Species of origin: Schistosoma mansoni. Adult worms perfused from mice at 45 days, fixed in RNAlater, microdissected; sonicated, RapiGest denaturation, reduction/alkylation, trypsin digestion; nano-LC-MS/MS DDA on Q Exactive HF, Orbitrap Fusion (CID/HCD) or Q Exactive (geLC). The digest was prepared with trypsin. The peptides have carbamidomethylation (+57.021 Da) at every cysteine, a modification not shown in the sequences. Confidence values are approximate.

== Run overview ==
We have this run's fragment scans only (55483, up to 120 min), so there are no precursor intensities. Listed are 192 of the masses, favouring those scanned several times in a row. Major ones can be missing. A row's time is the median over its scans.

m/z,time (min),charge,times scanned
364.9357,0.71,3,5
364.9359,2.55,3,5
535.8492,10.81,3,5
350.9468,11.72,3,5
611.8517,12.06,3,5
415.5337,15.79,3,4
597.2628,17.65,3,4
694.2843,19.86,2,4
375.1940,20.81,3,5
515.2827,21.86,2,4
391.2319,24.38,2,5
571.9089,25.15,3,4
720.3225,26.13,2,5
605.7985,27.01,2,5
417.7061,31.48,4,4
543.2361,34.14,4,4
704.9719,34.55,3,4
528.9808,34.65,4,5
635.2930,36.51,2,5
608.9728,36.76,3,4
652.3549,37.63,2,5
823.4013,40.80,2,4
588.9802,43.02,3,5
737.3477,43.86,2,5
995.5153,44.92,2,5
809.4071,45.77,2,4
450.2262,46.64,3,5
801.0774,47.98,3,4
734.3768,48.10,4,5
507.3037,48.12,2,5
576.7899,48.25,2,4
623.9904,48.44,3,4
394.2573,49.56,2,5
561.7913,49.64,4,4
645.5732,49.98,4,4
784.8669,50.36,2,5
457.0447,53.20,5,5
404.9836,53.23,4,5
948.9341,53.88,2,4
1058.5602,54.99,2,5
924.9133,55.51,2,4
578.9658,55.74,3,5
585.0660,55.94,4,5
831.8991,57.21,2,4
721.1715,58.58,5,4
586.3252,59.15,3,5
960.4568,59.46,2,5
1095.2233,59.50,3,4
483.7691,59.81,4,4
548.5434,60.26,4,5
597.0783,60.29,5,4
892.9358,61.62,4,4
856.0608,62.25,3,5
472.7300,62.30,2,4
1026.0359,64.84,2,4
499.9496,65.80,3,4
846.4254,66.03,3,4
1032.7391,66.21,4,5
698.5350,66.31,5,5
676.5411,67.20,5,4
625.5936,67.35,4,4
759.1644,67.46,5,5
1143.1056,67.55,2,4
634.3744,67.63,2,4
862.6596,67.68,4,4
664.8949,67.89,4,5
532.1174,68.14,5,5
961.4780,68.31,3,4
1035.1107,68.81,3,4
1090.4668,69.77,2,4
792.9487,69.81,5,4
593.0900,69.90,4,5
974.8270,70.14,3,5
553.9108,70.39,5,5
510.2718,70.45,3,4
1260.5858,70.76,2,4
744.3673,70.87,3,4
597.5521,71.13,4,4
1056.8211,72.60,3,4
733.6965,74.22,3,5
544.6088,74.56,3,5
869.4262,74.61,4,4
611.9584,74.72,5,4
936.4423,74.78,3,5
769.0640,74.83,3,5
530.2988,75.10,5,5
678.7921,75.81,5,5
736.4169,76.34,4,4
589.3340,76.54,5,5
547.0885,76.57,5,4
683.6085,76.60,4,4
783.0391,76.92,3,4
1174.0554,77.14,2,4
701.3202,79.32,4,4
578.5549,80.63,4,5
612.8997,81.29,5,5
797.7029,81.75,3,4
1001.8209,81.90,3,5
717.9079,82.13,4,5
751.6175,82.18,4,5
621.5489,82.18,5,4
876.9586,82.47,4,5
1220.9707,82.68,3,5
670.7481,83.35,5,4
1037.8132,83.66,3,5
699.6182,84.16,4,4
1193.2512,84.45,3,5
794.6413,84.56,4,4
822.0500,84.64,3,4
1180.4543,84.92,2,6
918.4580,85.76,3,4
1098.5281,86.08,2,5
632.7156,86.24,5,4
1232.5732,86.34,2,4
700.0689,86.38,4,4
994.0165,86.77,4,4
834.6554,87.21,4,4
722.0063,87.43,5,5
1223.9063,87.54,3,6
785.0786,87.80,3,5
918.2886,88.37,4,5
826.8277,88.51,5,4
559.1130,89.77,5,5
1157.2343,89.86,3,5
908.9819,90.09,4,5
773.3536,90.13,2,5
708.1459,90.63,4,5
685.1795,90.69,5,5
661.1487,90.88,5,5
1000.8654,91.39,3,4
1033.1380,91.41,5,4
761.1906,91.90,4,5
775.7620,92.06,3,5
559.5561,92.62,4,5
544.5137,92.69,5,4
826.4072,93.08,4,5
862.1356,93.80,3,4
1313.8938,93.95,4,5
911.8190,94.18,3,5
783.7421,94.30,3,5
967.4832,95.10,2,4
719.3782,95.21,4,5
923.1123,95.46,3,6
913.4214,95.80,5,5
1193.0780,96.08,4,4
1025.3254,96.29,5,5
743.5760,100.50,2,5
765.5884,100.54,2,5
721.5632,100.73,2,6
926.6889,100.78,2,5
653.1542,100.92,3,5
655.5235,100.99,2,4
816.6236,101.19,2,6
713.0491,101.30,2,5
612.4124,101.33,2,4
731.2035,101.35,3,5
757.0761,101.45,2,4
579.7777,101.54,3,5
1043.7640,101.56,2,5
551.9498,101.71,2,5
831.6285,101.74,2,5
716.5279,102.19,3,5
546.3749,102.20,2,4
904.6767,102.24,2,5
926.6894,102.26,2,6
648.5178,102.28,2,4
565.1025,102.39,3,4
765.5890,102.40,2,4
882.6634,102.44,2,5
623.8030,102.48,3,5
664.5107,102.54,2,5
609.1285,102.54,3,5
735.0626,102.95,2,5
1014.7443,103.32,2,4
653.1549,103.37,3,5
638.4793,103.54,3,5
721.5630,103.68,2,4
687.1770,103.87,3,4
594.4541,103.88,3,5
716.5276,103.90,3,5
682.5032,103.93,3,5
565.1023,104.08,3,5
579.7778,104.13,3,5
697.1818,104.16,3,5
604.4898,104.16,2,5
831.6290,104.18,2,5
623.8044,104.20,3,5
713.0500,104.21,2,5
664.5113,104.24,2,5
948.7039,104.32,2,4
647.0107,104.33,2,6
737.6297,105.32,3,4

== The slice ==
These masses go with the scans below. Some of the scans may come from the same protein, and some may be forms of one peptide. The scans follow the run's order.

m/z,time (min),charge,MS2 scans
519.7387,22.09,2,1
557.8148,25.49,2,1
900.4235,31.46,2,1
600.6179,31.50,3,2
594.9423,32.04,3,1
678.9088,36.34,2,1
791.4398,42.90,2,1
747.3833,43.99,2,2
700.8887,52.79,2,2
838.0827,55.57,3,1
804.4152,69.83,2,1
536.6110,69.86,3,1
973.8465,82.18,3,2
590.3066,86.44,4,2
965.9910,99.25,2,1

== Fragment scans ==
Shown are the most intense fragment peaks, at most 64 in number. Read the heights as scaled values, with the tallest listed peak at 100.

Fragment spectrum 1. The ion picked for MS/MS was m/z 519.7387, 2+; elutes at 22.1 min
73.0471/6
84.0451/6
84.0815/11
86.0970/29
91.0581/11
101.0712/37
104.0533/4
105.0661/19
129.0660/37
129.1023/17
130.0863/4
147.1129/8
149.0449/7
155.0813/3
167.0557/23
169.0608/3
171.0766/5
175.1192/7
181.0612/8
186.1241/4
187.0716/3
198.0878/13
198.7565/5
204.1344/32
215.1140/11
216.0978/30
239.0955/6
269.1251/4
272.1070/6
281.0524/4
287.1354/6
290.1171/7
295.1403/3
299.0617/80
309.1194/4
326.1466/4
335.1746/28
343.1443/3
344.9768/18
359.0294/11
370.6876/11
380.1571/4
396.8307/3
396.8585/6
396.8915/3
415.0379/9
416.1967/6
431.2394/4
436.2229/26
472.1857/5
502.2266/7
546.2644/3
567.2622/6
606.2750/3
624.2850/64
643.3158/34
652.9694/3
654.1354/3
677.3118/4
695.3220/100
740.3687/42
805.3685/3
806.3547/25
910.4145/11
Rank 1: GASQAGMTMGK (confidence 0.99)
Source protein: Transgelin (G4M0V2)
Ions assigned: 147.1129 y1, 204.1344 y2, 335.1746 y3, 436.2229 y4, 567.2622 y5, 624.2850 y6, 695.3220 y7, 910.4145 y9, 129.0660 b2, 216.0978 b3, 129.1023 y1-H2O, 130.0863 y1-NH3, 186.1241 y2-H2O, 606.2750 y6-H2O, 677.3118 y7-H2O, 805.3685 y8-H2O, 806.3547 y8-NH3, 198.0878 b3-H2O, 326.1466 b4-H2O, 101.0712 a2, 269.1251 internal-ASQ-H2O, 272.1070 internal-GMT-H2O, 287.1354 internal-ASQ, 290.1171 internal-GMT, 84.0451 Imm-Q-NH3, 84.0815 Imm-K-NH3, 104.0533 Imm-M
Further peaks fit a co-eluting peptide: EGIPPDQQR (2+), giving 175.1192 y1, 187.0716 b2, 431.2394 y3, 546.2644 y4, 643.3158 y5, 740.3687 y6

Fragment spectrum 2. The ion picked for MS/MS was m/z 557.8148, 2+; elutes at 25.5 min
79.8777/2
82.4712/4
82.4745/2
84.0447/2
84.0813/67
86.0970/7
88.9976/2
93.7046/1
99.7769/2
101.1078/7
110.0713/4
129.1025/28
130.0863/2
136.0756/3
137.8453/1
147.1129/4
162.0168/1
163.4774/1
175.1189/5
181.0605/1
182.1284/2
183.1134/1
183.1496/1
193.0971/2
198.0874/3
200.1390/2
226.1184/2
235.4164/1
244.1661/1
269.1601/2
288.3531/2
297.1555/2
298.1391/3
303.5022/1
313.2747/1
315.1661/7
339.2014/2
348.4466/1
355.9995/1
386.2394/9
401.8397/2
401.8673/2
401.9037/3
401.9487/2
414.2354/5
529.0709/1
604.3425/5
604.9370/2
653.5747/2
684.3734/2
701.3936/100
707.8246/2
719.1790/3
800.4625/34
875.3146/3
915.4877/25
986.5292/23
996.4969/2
Rank 1: KADVPQLSTR (confidence 0.99)
Source protein: Small ribosomal subunit protein uS10 (Q15EU0)
Ions assigned: 175.1189 y1, 604.3425 y5, 701.3936 y6, 800.4625 y7, 915.4877 y8, 986.5292 y9, 200.1390 b2, 315.1661 b3, 414.2354 b4, 684.3734 y6-NH3, 182.1284 b2-H2O, 183.1134 b2-NH3, 297.1555 b3-H2O, 298.1391 b3-NH3, 101.1078 a1, 386.2394 a4, 226.1184 internal-PQ, 339.2014 internal-PQL, 84.0447 Imm-Q-NH3, 84.0813 Imm-K-NH3, 86.0970 Imm-L/I

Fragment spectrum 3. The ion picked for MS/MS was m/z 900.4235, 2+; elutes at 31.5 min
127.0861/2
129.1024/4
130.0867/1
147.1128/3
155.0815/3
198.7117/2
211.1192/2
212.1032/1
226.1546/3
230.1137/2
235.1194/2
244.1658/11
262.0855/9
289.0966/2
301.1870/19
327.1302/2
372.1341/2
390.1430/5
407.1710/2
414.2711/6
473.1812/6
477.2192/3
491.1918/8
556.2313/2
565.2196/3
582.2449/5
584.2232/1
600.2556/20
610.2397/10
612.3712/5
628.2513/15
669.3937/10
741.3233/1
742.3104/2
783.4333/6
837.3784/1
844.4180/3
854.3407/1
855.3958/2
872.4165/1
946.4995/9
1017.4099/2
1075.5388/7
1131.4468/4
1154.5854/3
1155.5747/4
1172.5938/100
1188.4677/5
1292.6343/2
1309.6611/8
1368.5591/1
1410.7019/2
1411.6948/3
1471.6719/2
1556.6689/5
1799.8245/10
Rank 1: TCQTHPEYNGPTLGPK (confidence 0.99)
Source protein: Transgelin (G4M0V2)
Ions assigned: 147.1128 y1, 244.1658 y2, 301.1870 y3, 414.2711 y4, 612.3712 y6, 669.3937 y7, 783.4333 y8, 946.4995 y9, 1075.5388 y10, 1172.5938 y11, 1309.6611 y12, 1410.7019 y13, 262.0855 b2, 390.1430 b3, 491.1918 b4, 628.2513 b5, 854.3407 b7, 1017.4099 b8, 1131.4468 b9, 1188.4677 b10, 1556.6689 b14, 129.1024 y1-H2O, 130.0867 y1-NH3, 226.1546 y2-H2O, 1154.5854 y11-H2O, 1155.5747 y11-NH3, 1292.6343 y12-NH3, 372.1341 b3-H2O, 473.1812 b4-H2O, 610.2397 b5-H2O, 1368.5591 b12-H2O, 741.3233 b13-H2O++, 600.2556 a5, 127.0861 internal-GP-CO, 155.0815 internal-GP, 212.1032 internal-QT-H2O, 230.1137 internal-QT, 235.1194 internal-HP, 289.0966 internal-CQ, 1411.6948 y13 isotope

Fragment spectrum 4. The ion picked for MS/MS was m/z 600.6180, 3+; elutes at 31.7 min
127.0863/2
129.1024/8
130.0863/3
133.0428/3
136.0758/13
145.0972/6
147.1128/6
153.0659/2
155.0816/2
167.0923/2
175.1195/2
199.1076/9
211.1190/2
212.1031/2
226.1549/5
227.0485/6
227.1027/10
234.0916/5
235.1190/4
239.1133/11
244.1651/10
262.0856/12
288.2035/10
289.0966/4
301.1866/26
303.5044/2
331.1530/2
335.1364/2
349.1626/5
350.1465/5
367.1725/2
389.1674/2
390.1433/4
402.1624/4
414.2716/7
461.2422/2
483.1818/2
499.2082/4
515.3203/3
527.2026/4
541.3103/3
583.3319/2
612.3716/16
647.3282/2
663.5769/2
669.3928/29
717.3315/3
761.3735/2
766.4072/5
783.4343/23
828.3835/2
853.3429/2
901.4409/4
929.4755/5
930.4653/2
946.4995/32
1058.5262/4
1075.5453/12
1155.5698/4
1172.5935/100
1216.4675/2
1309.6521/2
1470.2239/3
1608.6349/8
The same neutral mass as scan 3, at another charge and at about the same time. Recurring here: scan 3's y4, y6, y7, y8, y9, y10, y11 and y12.
Rank 1: TCQTHPEYNGPTLGPK (confidence 0.99)
Source protein: Transgelin (G4M0V2)
Ions assigned: 147.1128 y1, 244.1651 y2, 301.1866 y3, 414.2716 y4, 515.3203 y5, 612.3716 y6, 669.3928 y7, 783.4343 y8, 946.4995 y9, 1075.5453 y10, 1172.5935 y11, 1309.6521 y12, 262.0856 b2, 390.1433 b3, 129.1024 y1-H2O, 130.0863 y1-NH3, 226.1549 y2-H2O, 766.4072 y8-NH3, 929.4755 y9-NH3, 1155.5698 y11-NH3, 761.3735 y14-NH3++, 234.0916 a2, 127.0863 internal-GP-CO, 155.0816 internal-GP, 199.1076 internal-PT, 211.1190 internal-TH-CO, 227.1027 internal-PE, 235.1190 internal-HP, 239.1133 internal-TH, 289.0966 internal-CQ, 335.1364 internal-YNG, 349.1626 internal-QTH-H2O, 367.1725 internal-QTH, 527.2026 internal-CQTH, 133.0428 Imm-C(cam), 136.0758 Imm-Y

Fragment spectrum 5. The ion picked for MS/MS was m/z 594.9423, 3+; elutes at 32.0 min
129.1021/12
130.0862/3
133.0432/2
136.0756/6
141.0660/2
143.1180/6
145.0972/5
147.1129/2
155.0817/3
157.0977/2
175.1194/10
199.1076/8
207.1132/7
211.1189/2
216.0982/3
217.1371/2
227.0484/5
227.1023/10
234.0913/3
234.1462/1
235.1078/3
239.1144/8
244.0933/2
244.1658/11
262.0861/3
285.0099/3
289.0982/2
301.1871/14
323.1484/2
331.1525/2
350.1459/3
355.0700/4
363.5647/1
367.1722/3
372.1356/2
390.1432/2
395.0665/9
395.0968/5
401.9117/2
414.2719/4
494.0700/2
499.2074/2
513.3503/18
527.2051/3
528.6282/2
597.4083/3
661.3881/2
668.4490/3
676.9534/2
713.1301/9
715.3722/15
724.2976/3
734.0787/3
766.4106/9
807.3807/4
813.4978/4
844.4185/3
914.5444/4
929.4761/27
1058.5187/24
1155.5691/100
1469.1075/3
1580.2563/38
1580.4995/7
Relative to scan 4, this peptide measures about 17.03 Da lighter. The peaks in common include that scan's b2, b3, y1, y2, y3 and y4. Shifted by that mass: scan 4's y8 to 766.4106, y9 to 929.4761, y10 to 1058.5187, y11 to 1155.5691.
Rank 1: TCQTHPEYN(-17.03)GPTLGPK (confidence 0.70)
Source protein: Transgelin (G4M0V2), if the peptide is right
Ions assigned: 147.1129 y1, 244.1658 y2, 301.1871 y3, 414.2719 y4, 766.4106 y8, 929.4761 y9, 1058.5187 y10, 1155.5691 y11, 262.0861 b2, 390.1432 b3, 129.1021 y1-H2O, 130.0862 y1-NH3, 372.1356 b3-H2O, 234.0913 a2, 155.0817 internal-GP, 199.1076 internal-PT, 211.1189 internal-TH-CO, 227.1023 internal-PE, 239.1144 internal-TH, 289.0982 internal-CQ, 367.1722 internal-QTH, 527.2051 internal-CQTH, 133.0432 Imm-C(cam), 136.0756 Imm-Y

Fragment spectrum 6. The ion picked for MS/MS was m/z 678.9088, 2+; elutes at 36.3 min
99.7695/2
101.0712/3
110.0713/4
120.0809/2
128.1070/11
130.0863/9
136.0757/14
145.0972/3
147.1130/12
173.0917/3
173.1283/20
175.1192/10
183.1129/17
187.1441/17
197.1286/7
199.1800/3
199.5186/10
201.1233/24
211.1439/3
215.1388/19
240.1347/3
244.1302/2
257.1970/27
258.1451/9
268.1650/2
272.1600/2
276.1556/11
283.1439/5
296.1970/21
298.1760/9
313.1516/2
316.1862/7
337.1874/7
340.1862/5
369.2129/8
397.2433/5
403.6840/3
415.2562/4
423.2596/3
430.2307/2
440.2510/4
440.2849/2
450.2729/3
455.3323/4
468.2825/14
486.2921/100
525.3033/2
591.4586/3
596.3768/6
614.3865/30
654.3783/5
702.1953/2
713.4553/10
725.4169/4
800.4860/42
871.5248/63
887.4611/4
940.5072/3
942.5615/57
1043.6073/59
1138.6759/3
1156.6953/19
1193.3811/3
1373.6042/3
Rank 1: VTLTAASVKPLEK (confidence 0.99)
Source protein: Small ribosomal subunit protein uS10 (Q15EU0)
Ions assigned: 147.1130 y1, 276.1556 y2, 614.3865 y5, 713.4553 y6, 800.4860 y7, 942.5615 y9, 1043.6073 y10, 1156.6953 y11, 201.1233 b2, 415.2562 b4, 486.2921 b5, 871.5248 b9, 130.0863 y1-NH3, 258.1451 y2-H2O, 596.3768 y5-H2O, 1138.6759 y11-H2O, 183.1129 b2-H2O, 296.1970 b3-H2O, 397.2433 b4-H2O, 468.2825 b5-H2O, 725.4169 b8-H2O, 173.1283 a2, 145.0972 internal-TA-CO, 173.0917 internal-TA, 187.1441 internal-TL-CO, 197.1286 internal-TL-H2O, 211.1439 internal-PL, 215.1388 internal-TL, 244.1302 internal-TAA, 298.1760 internal-TLT-H2O, 316.1862 internal-TLT, 340.1862 internal-PLE

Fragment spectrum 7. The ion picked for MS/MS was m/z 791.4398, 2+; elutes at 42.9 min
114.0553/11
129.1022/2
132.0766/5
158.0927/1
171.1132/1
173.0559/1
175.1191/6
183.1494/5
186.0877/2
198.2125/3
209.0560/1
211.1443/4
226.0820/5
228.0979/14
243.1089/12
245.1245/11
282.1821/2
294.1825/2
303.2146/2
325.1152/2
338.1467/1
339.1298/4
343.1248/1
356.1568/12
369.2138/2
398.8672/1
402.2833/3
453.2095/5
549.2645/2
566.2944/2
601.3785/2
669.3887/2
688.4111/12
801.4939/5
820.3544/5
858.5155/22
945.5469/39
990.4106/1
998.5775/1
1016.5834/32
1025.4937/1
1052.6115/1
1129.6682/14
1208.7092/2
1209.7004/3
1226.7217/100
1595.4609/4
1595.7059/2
Rank 1: (+42.01)-ANQPLASGLSAQVKR (confidence 0.99)
Source protein: Transgelin (G4M0V2)
Ions assigned: 175.1191 y1, 303.2146 y2, 402.2833 y3, 601.3785 y5, 688.4111 y6, 801.4939 y7, 858.5155 y8, 945.5469 y9, 1016.5834 y10, 1129.6682 y11, 1226.7217 y12, 114.0553 b1, 228.0979 b2, 356.1568 b3, 453.2095 b4, 566.2944 b5, 158.0927 y1-NH3, 998.5775 y10-H2O, 1208.7092 y12-H2O, 1209.7004 y12-NH3, 338.1467 b3-H2O, 339.1298 b3-NH3, 549.2645 b5-NH3, 171.1132 internal-GL, 183.1494 internal-PL-CO, 211.1443 internal-PL, 243.1089 internal-NQ, 282.1821 internal-PLA, 369.2138 internal-PLAS

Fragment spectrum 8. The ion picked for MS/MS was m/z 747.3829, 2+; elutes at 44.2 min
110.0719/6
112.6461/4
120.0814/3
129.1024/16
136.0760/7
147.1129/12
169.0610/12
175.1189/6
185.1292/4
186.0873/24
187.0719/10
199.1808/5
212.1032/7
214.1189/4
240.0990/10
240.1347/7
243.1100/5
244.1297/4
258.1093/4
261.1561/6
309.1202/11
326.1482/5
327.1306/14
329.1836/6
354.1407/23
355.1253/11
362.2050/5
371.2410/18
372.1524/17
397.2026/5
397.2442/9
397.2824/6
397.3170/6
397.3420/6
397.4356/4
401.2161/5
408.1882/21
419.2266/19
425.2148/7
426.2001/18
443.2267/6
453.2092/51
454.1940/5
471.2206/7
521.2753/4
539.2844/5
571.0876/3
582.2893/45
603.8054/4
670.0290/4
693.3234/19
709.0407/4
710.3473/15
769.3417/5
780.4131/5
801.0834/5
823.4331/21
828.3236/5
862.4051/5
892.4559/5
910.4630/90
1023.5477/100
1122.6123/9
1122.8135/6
Rank 1: EGANVISLQYGTNK (confidence 0.99)
Source protein: Transgelin (G4M0V2)
Ions assigned: 147.1129 y1, 261.1561 y2, 362.2050 y3, 419.2266 y4, 582.2893 y5, 710.3473 y6, 823.4331 y7, 910.4630 y8, 1023.5477 y9, 1122.6123 y10, 187.0719 b2, 258.1093 b3, 372.1524 b4, 471.2206 b5, 129.1024 y1-H2O, 244.1297 y2-NH3, 401.2161 y4-H2O, 693.3234 y6-NH3, 892.4559 y8-H2O, 169.0610 b2-H2O, 240.0990 b3-H2O, 354.1407 b4-H2O, 355.1253 b4-NH3, 453.2092 b5-H2O, 454.1940 b5-NH3, 443.2267 a5, 186.0873 internal-AN, 214.1189 internal-NV, 243.1100 internal-GAN, 329.1836 internal-SLQ, 136.0760 Imm-Y

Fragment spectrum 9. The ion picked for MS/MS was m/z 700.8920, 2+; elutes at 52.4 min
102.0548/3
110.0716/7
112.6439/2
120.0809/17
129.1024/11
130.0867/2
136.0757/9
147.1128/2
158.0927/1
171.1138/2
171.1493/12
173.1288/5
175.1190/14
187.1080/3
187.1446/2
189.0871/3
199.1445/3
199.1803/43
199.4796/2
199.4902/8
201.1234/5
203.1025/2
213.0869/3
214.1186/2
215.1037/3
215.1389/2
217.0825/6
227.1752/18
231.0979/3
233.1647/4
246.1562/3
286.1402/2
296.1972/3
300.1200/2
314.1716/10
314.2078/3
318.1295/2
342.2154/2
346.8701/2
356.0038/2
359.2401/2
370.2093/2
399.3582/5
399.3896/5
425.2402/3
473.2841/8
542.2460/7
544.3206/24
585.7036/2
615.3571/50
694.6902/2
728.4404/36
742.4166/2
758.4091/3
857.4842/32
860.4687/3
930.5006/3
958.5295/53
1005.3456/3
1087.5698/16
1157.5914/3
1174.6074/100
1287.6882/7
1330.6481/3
Rank 1: LLSETELAANIAR (confidence 0.99)
Source protein: PP28 domain-containing protein (A0A3Q0KH82)
Ions assigned: 175.1190 y1, 246.1562 y2, 359.2401 y3, 473.2841 y4, 544.3206 y5, 615.3571 y6, 728.4404 y7, 857.4842 y8, 958.5295 y9, 1087.5698 y10, 1174.6074 y11, 1287.6882 y12, 227.1752 b2, 314.2078 b3, 158.0927 y1-NH3, 342.2154 y3-NH3, 296.1972 b3-H2O, 425.2402 b4-H2O, 199.1803 a2, 173.1288 internal-LS-CO, 189.0871 internal-SE-CO, 201.1234 internal-LS, 203.1025 internal-ET-CO, 213.0869 internal-ET-H2O, 217.0825 internal-SE, 231.0979 internal-ET, 300.1200 internal-SET-H2O, 314.1716 internal-ELA, 318.1295 internal-SET, 370.2093 internal-LAAN, 102.0548 Imm-E

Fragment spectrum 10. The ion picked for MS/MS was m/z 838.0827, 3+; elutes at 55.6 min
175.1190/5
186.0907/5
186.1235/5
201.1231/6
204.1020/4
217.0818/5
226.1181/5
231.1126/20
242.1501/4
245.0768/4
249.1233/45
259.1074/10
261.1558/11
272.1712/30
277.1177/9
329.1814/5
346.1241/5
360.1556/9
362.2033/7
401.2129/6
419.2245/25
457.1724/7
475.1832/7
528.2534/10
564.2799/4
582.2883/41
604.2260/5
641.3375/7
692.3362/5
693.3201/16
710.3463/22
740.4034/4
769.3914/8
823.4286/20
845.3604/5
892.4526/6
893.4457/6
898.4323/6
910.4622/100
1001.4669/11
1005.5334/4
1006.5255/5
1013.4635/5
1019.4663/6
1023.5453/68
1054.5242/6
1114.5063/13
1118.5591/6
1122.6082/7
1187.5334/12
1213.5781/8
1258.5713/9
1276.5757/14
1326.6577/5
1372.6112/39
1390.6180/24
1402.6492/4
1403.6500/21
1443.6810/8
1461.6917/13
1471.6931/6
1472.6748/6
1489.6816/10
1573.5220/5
Relative to scan 8, the neutral mass is about 1018.48 Da heavier. Shared peaks include that scan's y3, y4, y5, y6, y7, y8, y9 and y10. Moved by the same mass: scan 8's b3 to 1276.5757 (b11 here), b4 to 1390.6180 (b12 here), b5 to 1489.6816 (b13 here).
Rank 1: EFTDEQLREGANVISLQYGTNK (confidence 0.99)
Source protein: Transgelin (G4M0V2)
Ions assigned: 261.1558 y2, 362.2033 y3, 419.2245 y4, 582.2883 y5, 710.3463 y6, 823.4286 y7, 910.4622 y8, 1023.5453 y9, 1122.6082 y10, 1118.5591 y20++, 277.1177 b2, 1019.4663 b8, 1276.5757 b11, 1390.6180 b12, 1489.6816 b13, 401.2129 y4-H2O, 564.2799 y5-H2O, 692.3362 y6-H2O, 693.3201 y6-NH3, 892.4526 y8-H2O, 1005.5334 y9-H2O, 1006.5255 y9-NH3, 259.1074 b2-H2O, 360.1556 b3-H2O, 475.1832 b4-H2O, 604.2260 b5-H2O, 845.3604 b7-H2O, 1001.4669 b8-H2O, 1187.5334 b10-H2O, 1258.5713 b11-H2O, 1372.6112 b12-H2O, 1471.6931 b13-H2O, 1472.6748 b13-NH3, 249.1233 a2, 1461.6917 a13, 201.1231 internal-IS, 217.0818 internal-TD, 242.1501 internal-QL, 245.0768 internal-DE, 329.1814 internal-SLQ, 346.1241 internal-TDE

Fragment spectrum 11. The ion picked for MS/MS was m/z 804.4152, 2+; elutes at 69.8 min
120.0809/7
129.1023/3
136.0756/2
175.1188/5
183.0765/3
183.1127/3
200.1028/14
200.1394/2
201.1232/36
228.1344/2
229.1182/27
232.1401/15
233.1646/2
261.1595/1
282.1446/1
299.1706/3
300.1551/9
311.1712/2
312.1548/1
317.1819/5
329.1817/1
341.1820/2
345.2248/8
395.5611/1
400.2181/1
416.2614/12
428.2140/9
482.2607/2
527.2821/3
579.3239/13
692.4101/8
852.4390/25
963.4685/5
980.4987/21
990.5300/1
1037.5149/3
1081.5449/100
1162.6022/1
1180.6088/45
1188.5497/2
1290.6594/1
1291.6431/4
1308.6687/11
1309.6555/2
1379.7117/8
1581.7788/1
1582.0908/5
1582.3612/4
Rank 1: DIAQVTQCIYALGR (confidence 0.50) or DIAQVTQCLYALGR (confidence 0.50)
Source protein: Transgelin (G4M0V2)
Ions assigned under the best match: 175.1188 y1, 232.1401 y2, 345.2248 y3, 416.2614 y4, 579.3239 y5, 692.4101 y6, 852.4390 y7, 980.4987 y8, 1081.5449 y9, 1180.6088 y10, 1308.6687 y11, 1379.7117 y12, 229.1182 b2, 300.1551 b3, 428.2140 b4, 527.2821 b5, 963.4685 y8-NH3, 1162.6022 y10-H2O, 1290.6594 y11-H2O, 1291.6431 y11-NH3, 282.1446 b3-H2O, 201.1232 a2, 400.2181 a4, 200.1028 internal-AQ, 200.1394 internal-QV-CO, 228.1344 internal-QV, 299.1706 internal-AQV, 311.1712 internal-QVT-H2O, 329.1817 internal-QVT, 136.0756 Imm-Y

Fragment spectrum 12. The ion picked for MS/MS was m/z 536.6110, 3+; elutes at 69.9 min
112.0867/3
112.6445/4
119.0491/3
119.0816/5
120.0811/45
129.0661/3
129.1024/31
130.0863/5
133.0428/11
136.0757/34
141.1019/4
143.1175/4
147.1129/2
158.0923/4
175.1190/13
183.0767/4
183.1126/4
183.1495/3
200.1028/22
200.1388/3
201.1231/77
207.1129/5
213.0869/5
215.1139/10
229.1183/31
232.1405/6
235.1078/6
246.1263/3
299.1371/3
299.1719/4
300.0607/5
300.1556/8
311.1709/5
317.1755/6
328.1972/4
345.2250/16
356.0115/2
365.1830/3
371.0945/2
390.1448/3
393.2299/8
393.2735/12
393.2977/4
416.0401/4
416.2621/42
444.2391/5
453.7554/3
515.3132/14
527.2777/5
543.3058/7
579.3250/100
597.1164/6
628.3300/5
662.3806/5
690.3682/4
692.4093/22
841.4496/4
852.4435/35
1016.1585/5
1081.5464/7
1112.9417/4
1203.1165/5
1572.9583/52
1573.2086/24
Rank 1: DIAQVTQCIYALGR (confidence 0.50) or DIAQVTQCLYALGR (confidence 0.50)
Source protein: Transgelin (G4M0V2)
Ions assigned under the best match: 175.1190 y1, 232.1405 y2, 345.2250 y3, 416.2621 y4, 579.3250 y5, 692.4093 y6, 852.4435 y7, 1081.5464 y9, 229.1183 b2, 300.1556 b3, 527.2777 b5, 628.3300 b6, 158.0923 y1-NH3, 215.1139 y2-NH3, 328.1972 y3-NH3, 201.1231 a2, 200.1028 internal-AQ, 207.1129 internal-YA-CO, 235.1078 internal-YA, 299.1719 internal-AQV, 390.1448 internal-TQC, 112.0867 Imm-R-NH3, 133.0428 Imm-C(cam), 136.0757 Imm-Y

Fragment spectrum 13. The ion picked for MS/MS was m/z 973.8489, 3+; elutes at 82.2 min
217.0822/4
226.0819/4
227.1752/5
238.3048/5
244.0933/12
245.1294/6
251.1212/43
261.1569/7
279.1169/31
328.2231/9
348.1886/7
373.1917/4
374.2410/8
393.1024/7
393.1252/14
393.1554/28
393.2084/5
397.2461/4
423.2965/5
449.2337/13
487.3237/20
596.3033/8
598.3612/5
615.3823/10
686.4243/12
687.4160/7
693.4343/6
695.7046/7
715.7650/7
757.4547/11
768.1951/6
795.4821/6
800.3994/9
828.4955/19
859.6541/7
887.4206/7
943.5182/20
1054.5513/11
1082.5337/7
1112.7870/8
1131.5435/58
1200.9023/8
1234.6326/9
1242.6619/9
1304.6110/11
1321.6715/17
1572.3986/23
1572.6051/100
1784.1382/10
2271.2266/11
Rank 1: LLTLMQLSENVNELSYQDAAAQLNLK (confidence 0.90)
Source protein: Eukaryotic translation initiation factor 3 subunit M (A0A5K4F9L7)
Ions assigned: 374.2410 y3, 487.3237 y4, 615.3823 y5, 686.4243 y6, 757.4547 y7, 828.4955 y8, 943.5182 y9, 1234.6326 y11, 1321.6715 y12, 227.1752 b2, 328.2231 b3, 1242.6619 b11, 598.3612 y5-NH3, 1054.5513 y10-NH3, 423.2965 b4-H2O, 795.4821 b7-H2O, 373.1917 internal-LMQ
Further peaks fit a co-eluting peptide: MFFGTDDPFSGFFTSGGK (2+), giving 261.1569 y3, 279.1169 b2, 348.1886 y4, 449.2337 y5, 596.3033 y6, 887.4206 y9, 1131.5435 y11

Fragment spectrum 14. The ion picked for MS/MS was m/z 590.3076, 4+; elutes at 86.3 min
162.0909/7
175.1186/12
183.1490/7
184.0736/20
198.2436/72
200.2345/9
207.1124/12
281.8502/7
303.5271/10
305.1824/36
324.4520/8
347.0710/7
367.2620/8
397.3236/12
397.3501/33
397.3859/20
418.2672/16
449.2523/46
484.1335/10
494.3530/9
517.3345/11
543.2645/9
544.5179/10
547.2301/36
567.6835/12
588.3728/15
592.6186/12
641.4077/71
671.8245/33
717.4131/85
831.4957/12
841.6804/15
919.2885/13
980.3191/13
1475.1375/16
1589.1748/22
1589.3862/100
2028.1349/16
Rank 1: RDRDQEQSVLDWIEAVLGTK (confidence 0.90)
Source protein: Transgelin (G4M0V2)
Ions assigned: 305.1824 y3, 418.2672 y4, 517.3345 y5, 588.3728 y6, 717.4131 y7, 543.2645 b4, 671.8245 b11++

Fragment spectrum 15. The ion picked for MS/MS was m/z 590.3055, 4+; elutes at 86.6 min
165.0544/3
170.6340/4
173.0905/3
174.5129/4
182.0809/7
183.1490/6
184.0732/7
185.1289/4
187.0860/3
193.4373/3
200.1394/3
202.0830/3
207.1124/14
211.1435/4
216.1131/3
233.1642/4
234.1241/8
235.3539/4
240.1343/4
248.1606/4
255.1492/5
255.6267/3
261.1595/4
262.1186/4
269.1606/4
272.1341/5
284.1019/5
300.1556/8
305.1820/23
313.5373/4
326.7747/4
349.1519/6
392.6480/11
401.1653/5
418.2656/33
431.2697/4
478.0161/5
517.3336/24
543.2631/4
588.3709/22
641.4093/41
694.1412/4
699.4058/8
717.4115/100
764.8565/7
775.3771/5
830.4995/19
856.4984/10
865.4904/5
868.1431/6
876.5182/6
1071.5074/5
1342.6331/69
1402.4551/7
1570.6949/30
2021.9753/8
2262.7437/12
Same precursor as scan 14 and at about the same time. Shared peaks include scan 14's b4, y3, y4, y5, y6 and y7.
Rank 1: RDRDQEQSVLDWIEAVLGTK (confidence 0.99)
Source protein: Transgelin (G4M0V2)
Ions assigned: 248.1606 y2, 305.1820 y3, 418.2656 y4, 517.3336 y5, 588.3709 y6, 717.4115 y7, 830.4995 y8, 272.1341 b2, 543.2631 b4, 1342.6331 b11, 764.8565 b12++, 699.4058 y7-H2O, 300.1556 internal-EAV

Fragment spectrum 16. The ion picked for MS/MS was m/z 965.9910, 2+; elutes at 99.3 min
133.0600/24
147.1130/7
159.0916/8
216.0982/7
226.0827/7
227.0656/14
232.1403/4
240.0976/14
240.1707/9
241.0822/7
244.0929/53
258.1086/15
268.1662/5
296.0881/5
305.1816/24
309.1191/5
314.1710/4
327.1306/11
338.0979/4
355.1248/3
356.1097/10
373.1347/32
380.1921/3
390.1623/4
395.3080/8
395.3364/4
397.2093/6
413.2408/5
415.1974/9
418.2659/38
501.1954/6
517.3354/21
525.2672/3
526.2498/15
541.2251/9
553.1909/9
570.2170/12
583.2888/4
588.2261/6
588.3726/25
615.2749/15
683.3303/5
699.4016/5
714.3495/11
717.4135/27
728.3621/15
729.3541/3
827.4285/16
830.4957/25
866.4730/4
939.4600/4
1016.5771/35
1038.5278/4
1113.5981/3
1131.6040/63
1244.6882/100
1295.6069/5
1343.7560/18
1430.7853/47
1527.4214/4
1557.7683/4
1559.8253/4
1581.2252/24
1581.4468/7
Relative to scan 15, the neutral mass is about 427.23 Da lighter. The peaks in common include scan 15's y3, y4, y5, y6, y7 and y8.
Rank 1: DQEQSVLDWIEAVLGTK (confidence 0.99)
Source protein: Transgelin (G4M0V2)
Ions assigned: 147.1130 y1, 305.1816 y3, 418.2659 y4, 517.3354 y5, 588.3726 y6, 717.4135 y7, 830.4957 y8, 1016.5771 y9, 1131.6040 y10, 1244.6882 y11, 1343.7560 y12, 1430.7853 y13, 244.0929 b2, 373.1347 b3, 501.1954 b4, 588.2261 b5, 699.4016 y7-H2O, 1113.5981 y10-H2O, 226.0827 b2-H2O, 227.0656 b2-NH3, 355.1248 b3-H2O, 356.1097 b3-NH3, 570.2170 b5-H2O, 216.0982 a2, 240.0976 internal-QE-H2O, 258.1086 internal-QE, 314.1710 internal-IEA, 413.2408 internal-IEAV, 415.1974 internal-LDW, 159.0916 Imm-W

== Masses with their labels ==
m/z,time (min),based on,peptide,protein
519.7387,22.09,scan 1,GASQAGMTMGK,Transgelin (G4M0V2)
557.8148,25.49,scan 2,KADVPQLSTR,Small ribosomal subunit protein uS10 (Q15EU0)
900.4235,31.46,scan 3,TCQTHPEYNGPTLGPK,Transgelin (G4M0V2)
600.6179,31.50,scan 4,TCQTHPEYNGPTLGPK,Transgelin (G4M0V2)
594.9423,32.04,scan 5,TCQTHPEYN(-17.03)GPTLGPK (uncertain),"Transgelin (G4M0V2), if the peptide is right"
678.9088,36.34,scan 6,VTLTAASVKPLEK,Small ribosomal subunit protein uS10 (Q15EU0)
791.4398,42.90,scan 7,(+42.01)-ANQPLASGLSAQVKR,Transgelin (G4M0V2)
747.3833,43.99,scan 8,EGANVISLQYGTNK,Transgelin (G4M0V2)
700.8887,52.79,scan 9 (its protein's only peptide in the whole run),LLSETELAANIAR,PP28 domain-containing protein (A0A3Q0KH82) (rests on one peptide)
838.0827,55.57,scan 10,EFTDEQLREGANVISLQYGTNK,Transgelin (G4M0V2)
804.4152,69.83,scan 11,DIAQVTQCIYALGR (I or L uncertain),Transgelin (G4M0V2)
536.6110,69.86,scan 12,DIAQVTQCIYALGR (I or L uncertain),Transgelin (G4M0V2)
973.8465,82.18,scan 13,LLTLMQLSENVNELSYQDAAAQLNLK,Eukaryotic translation initiation factor 3 subunit M (A0A5K4F9L7)
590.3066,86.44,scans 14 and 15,RDRDQEQSVLDWIEAVLGTK,Transgelin (G4M0V2)
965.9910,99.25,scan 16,DQEQSVLDWIEAVLGTK,Transgelin (G4M0V2)

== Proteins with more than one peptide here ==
- Scans 1, 3, 4, 7, 8, 10, 11, 12, 14, 15 and 16: 8 peptides of Transgelin (G4M0V2). These scans cover residues 2-16, 22-41, 115-144 and 152-184 of its 190 residues. Scan 5 may belong here too.
- Scans 2 and 6: 2 peptides of Small ribosomal subunit protein uS10 (Q15EU0). These scans cover residues 5-14 and 19-31 of its 117 residues.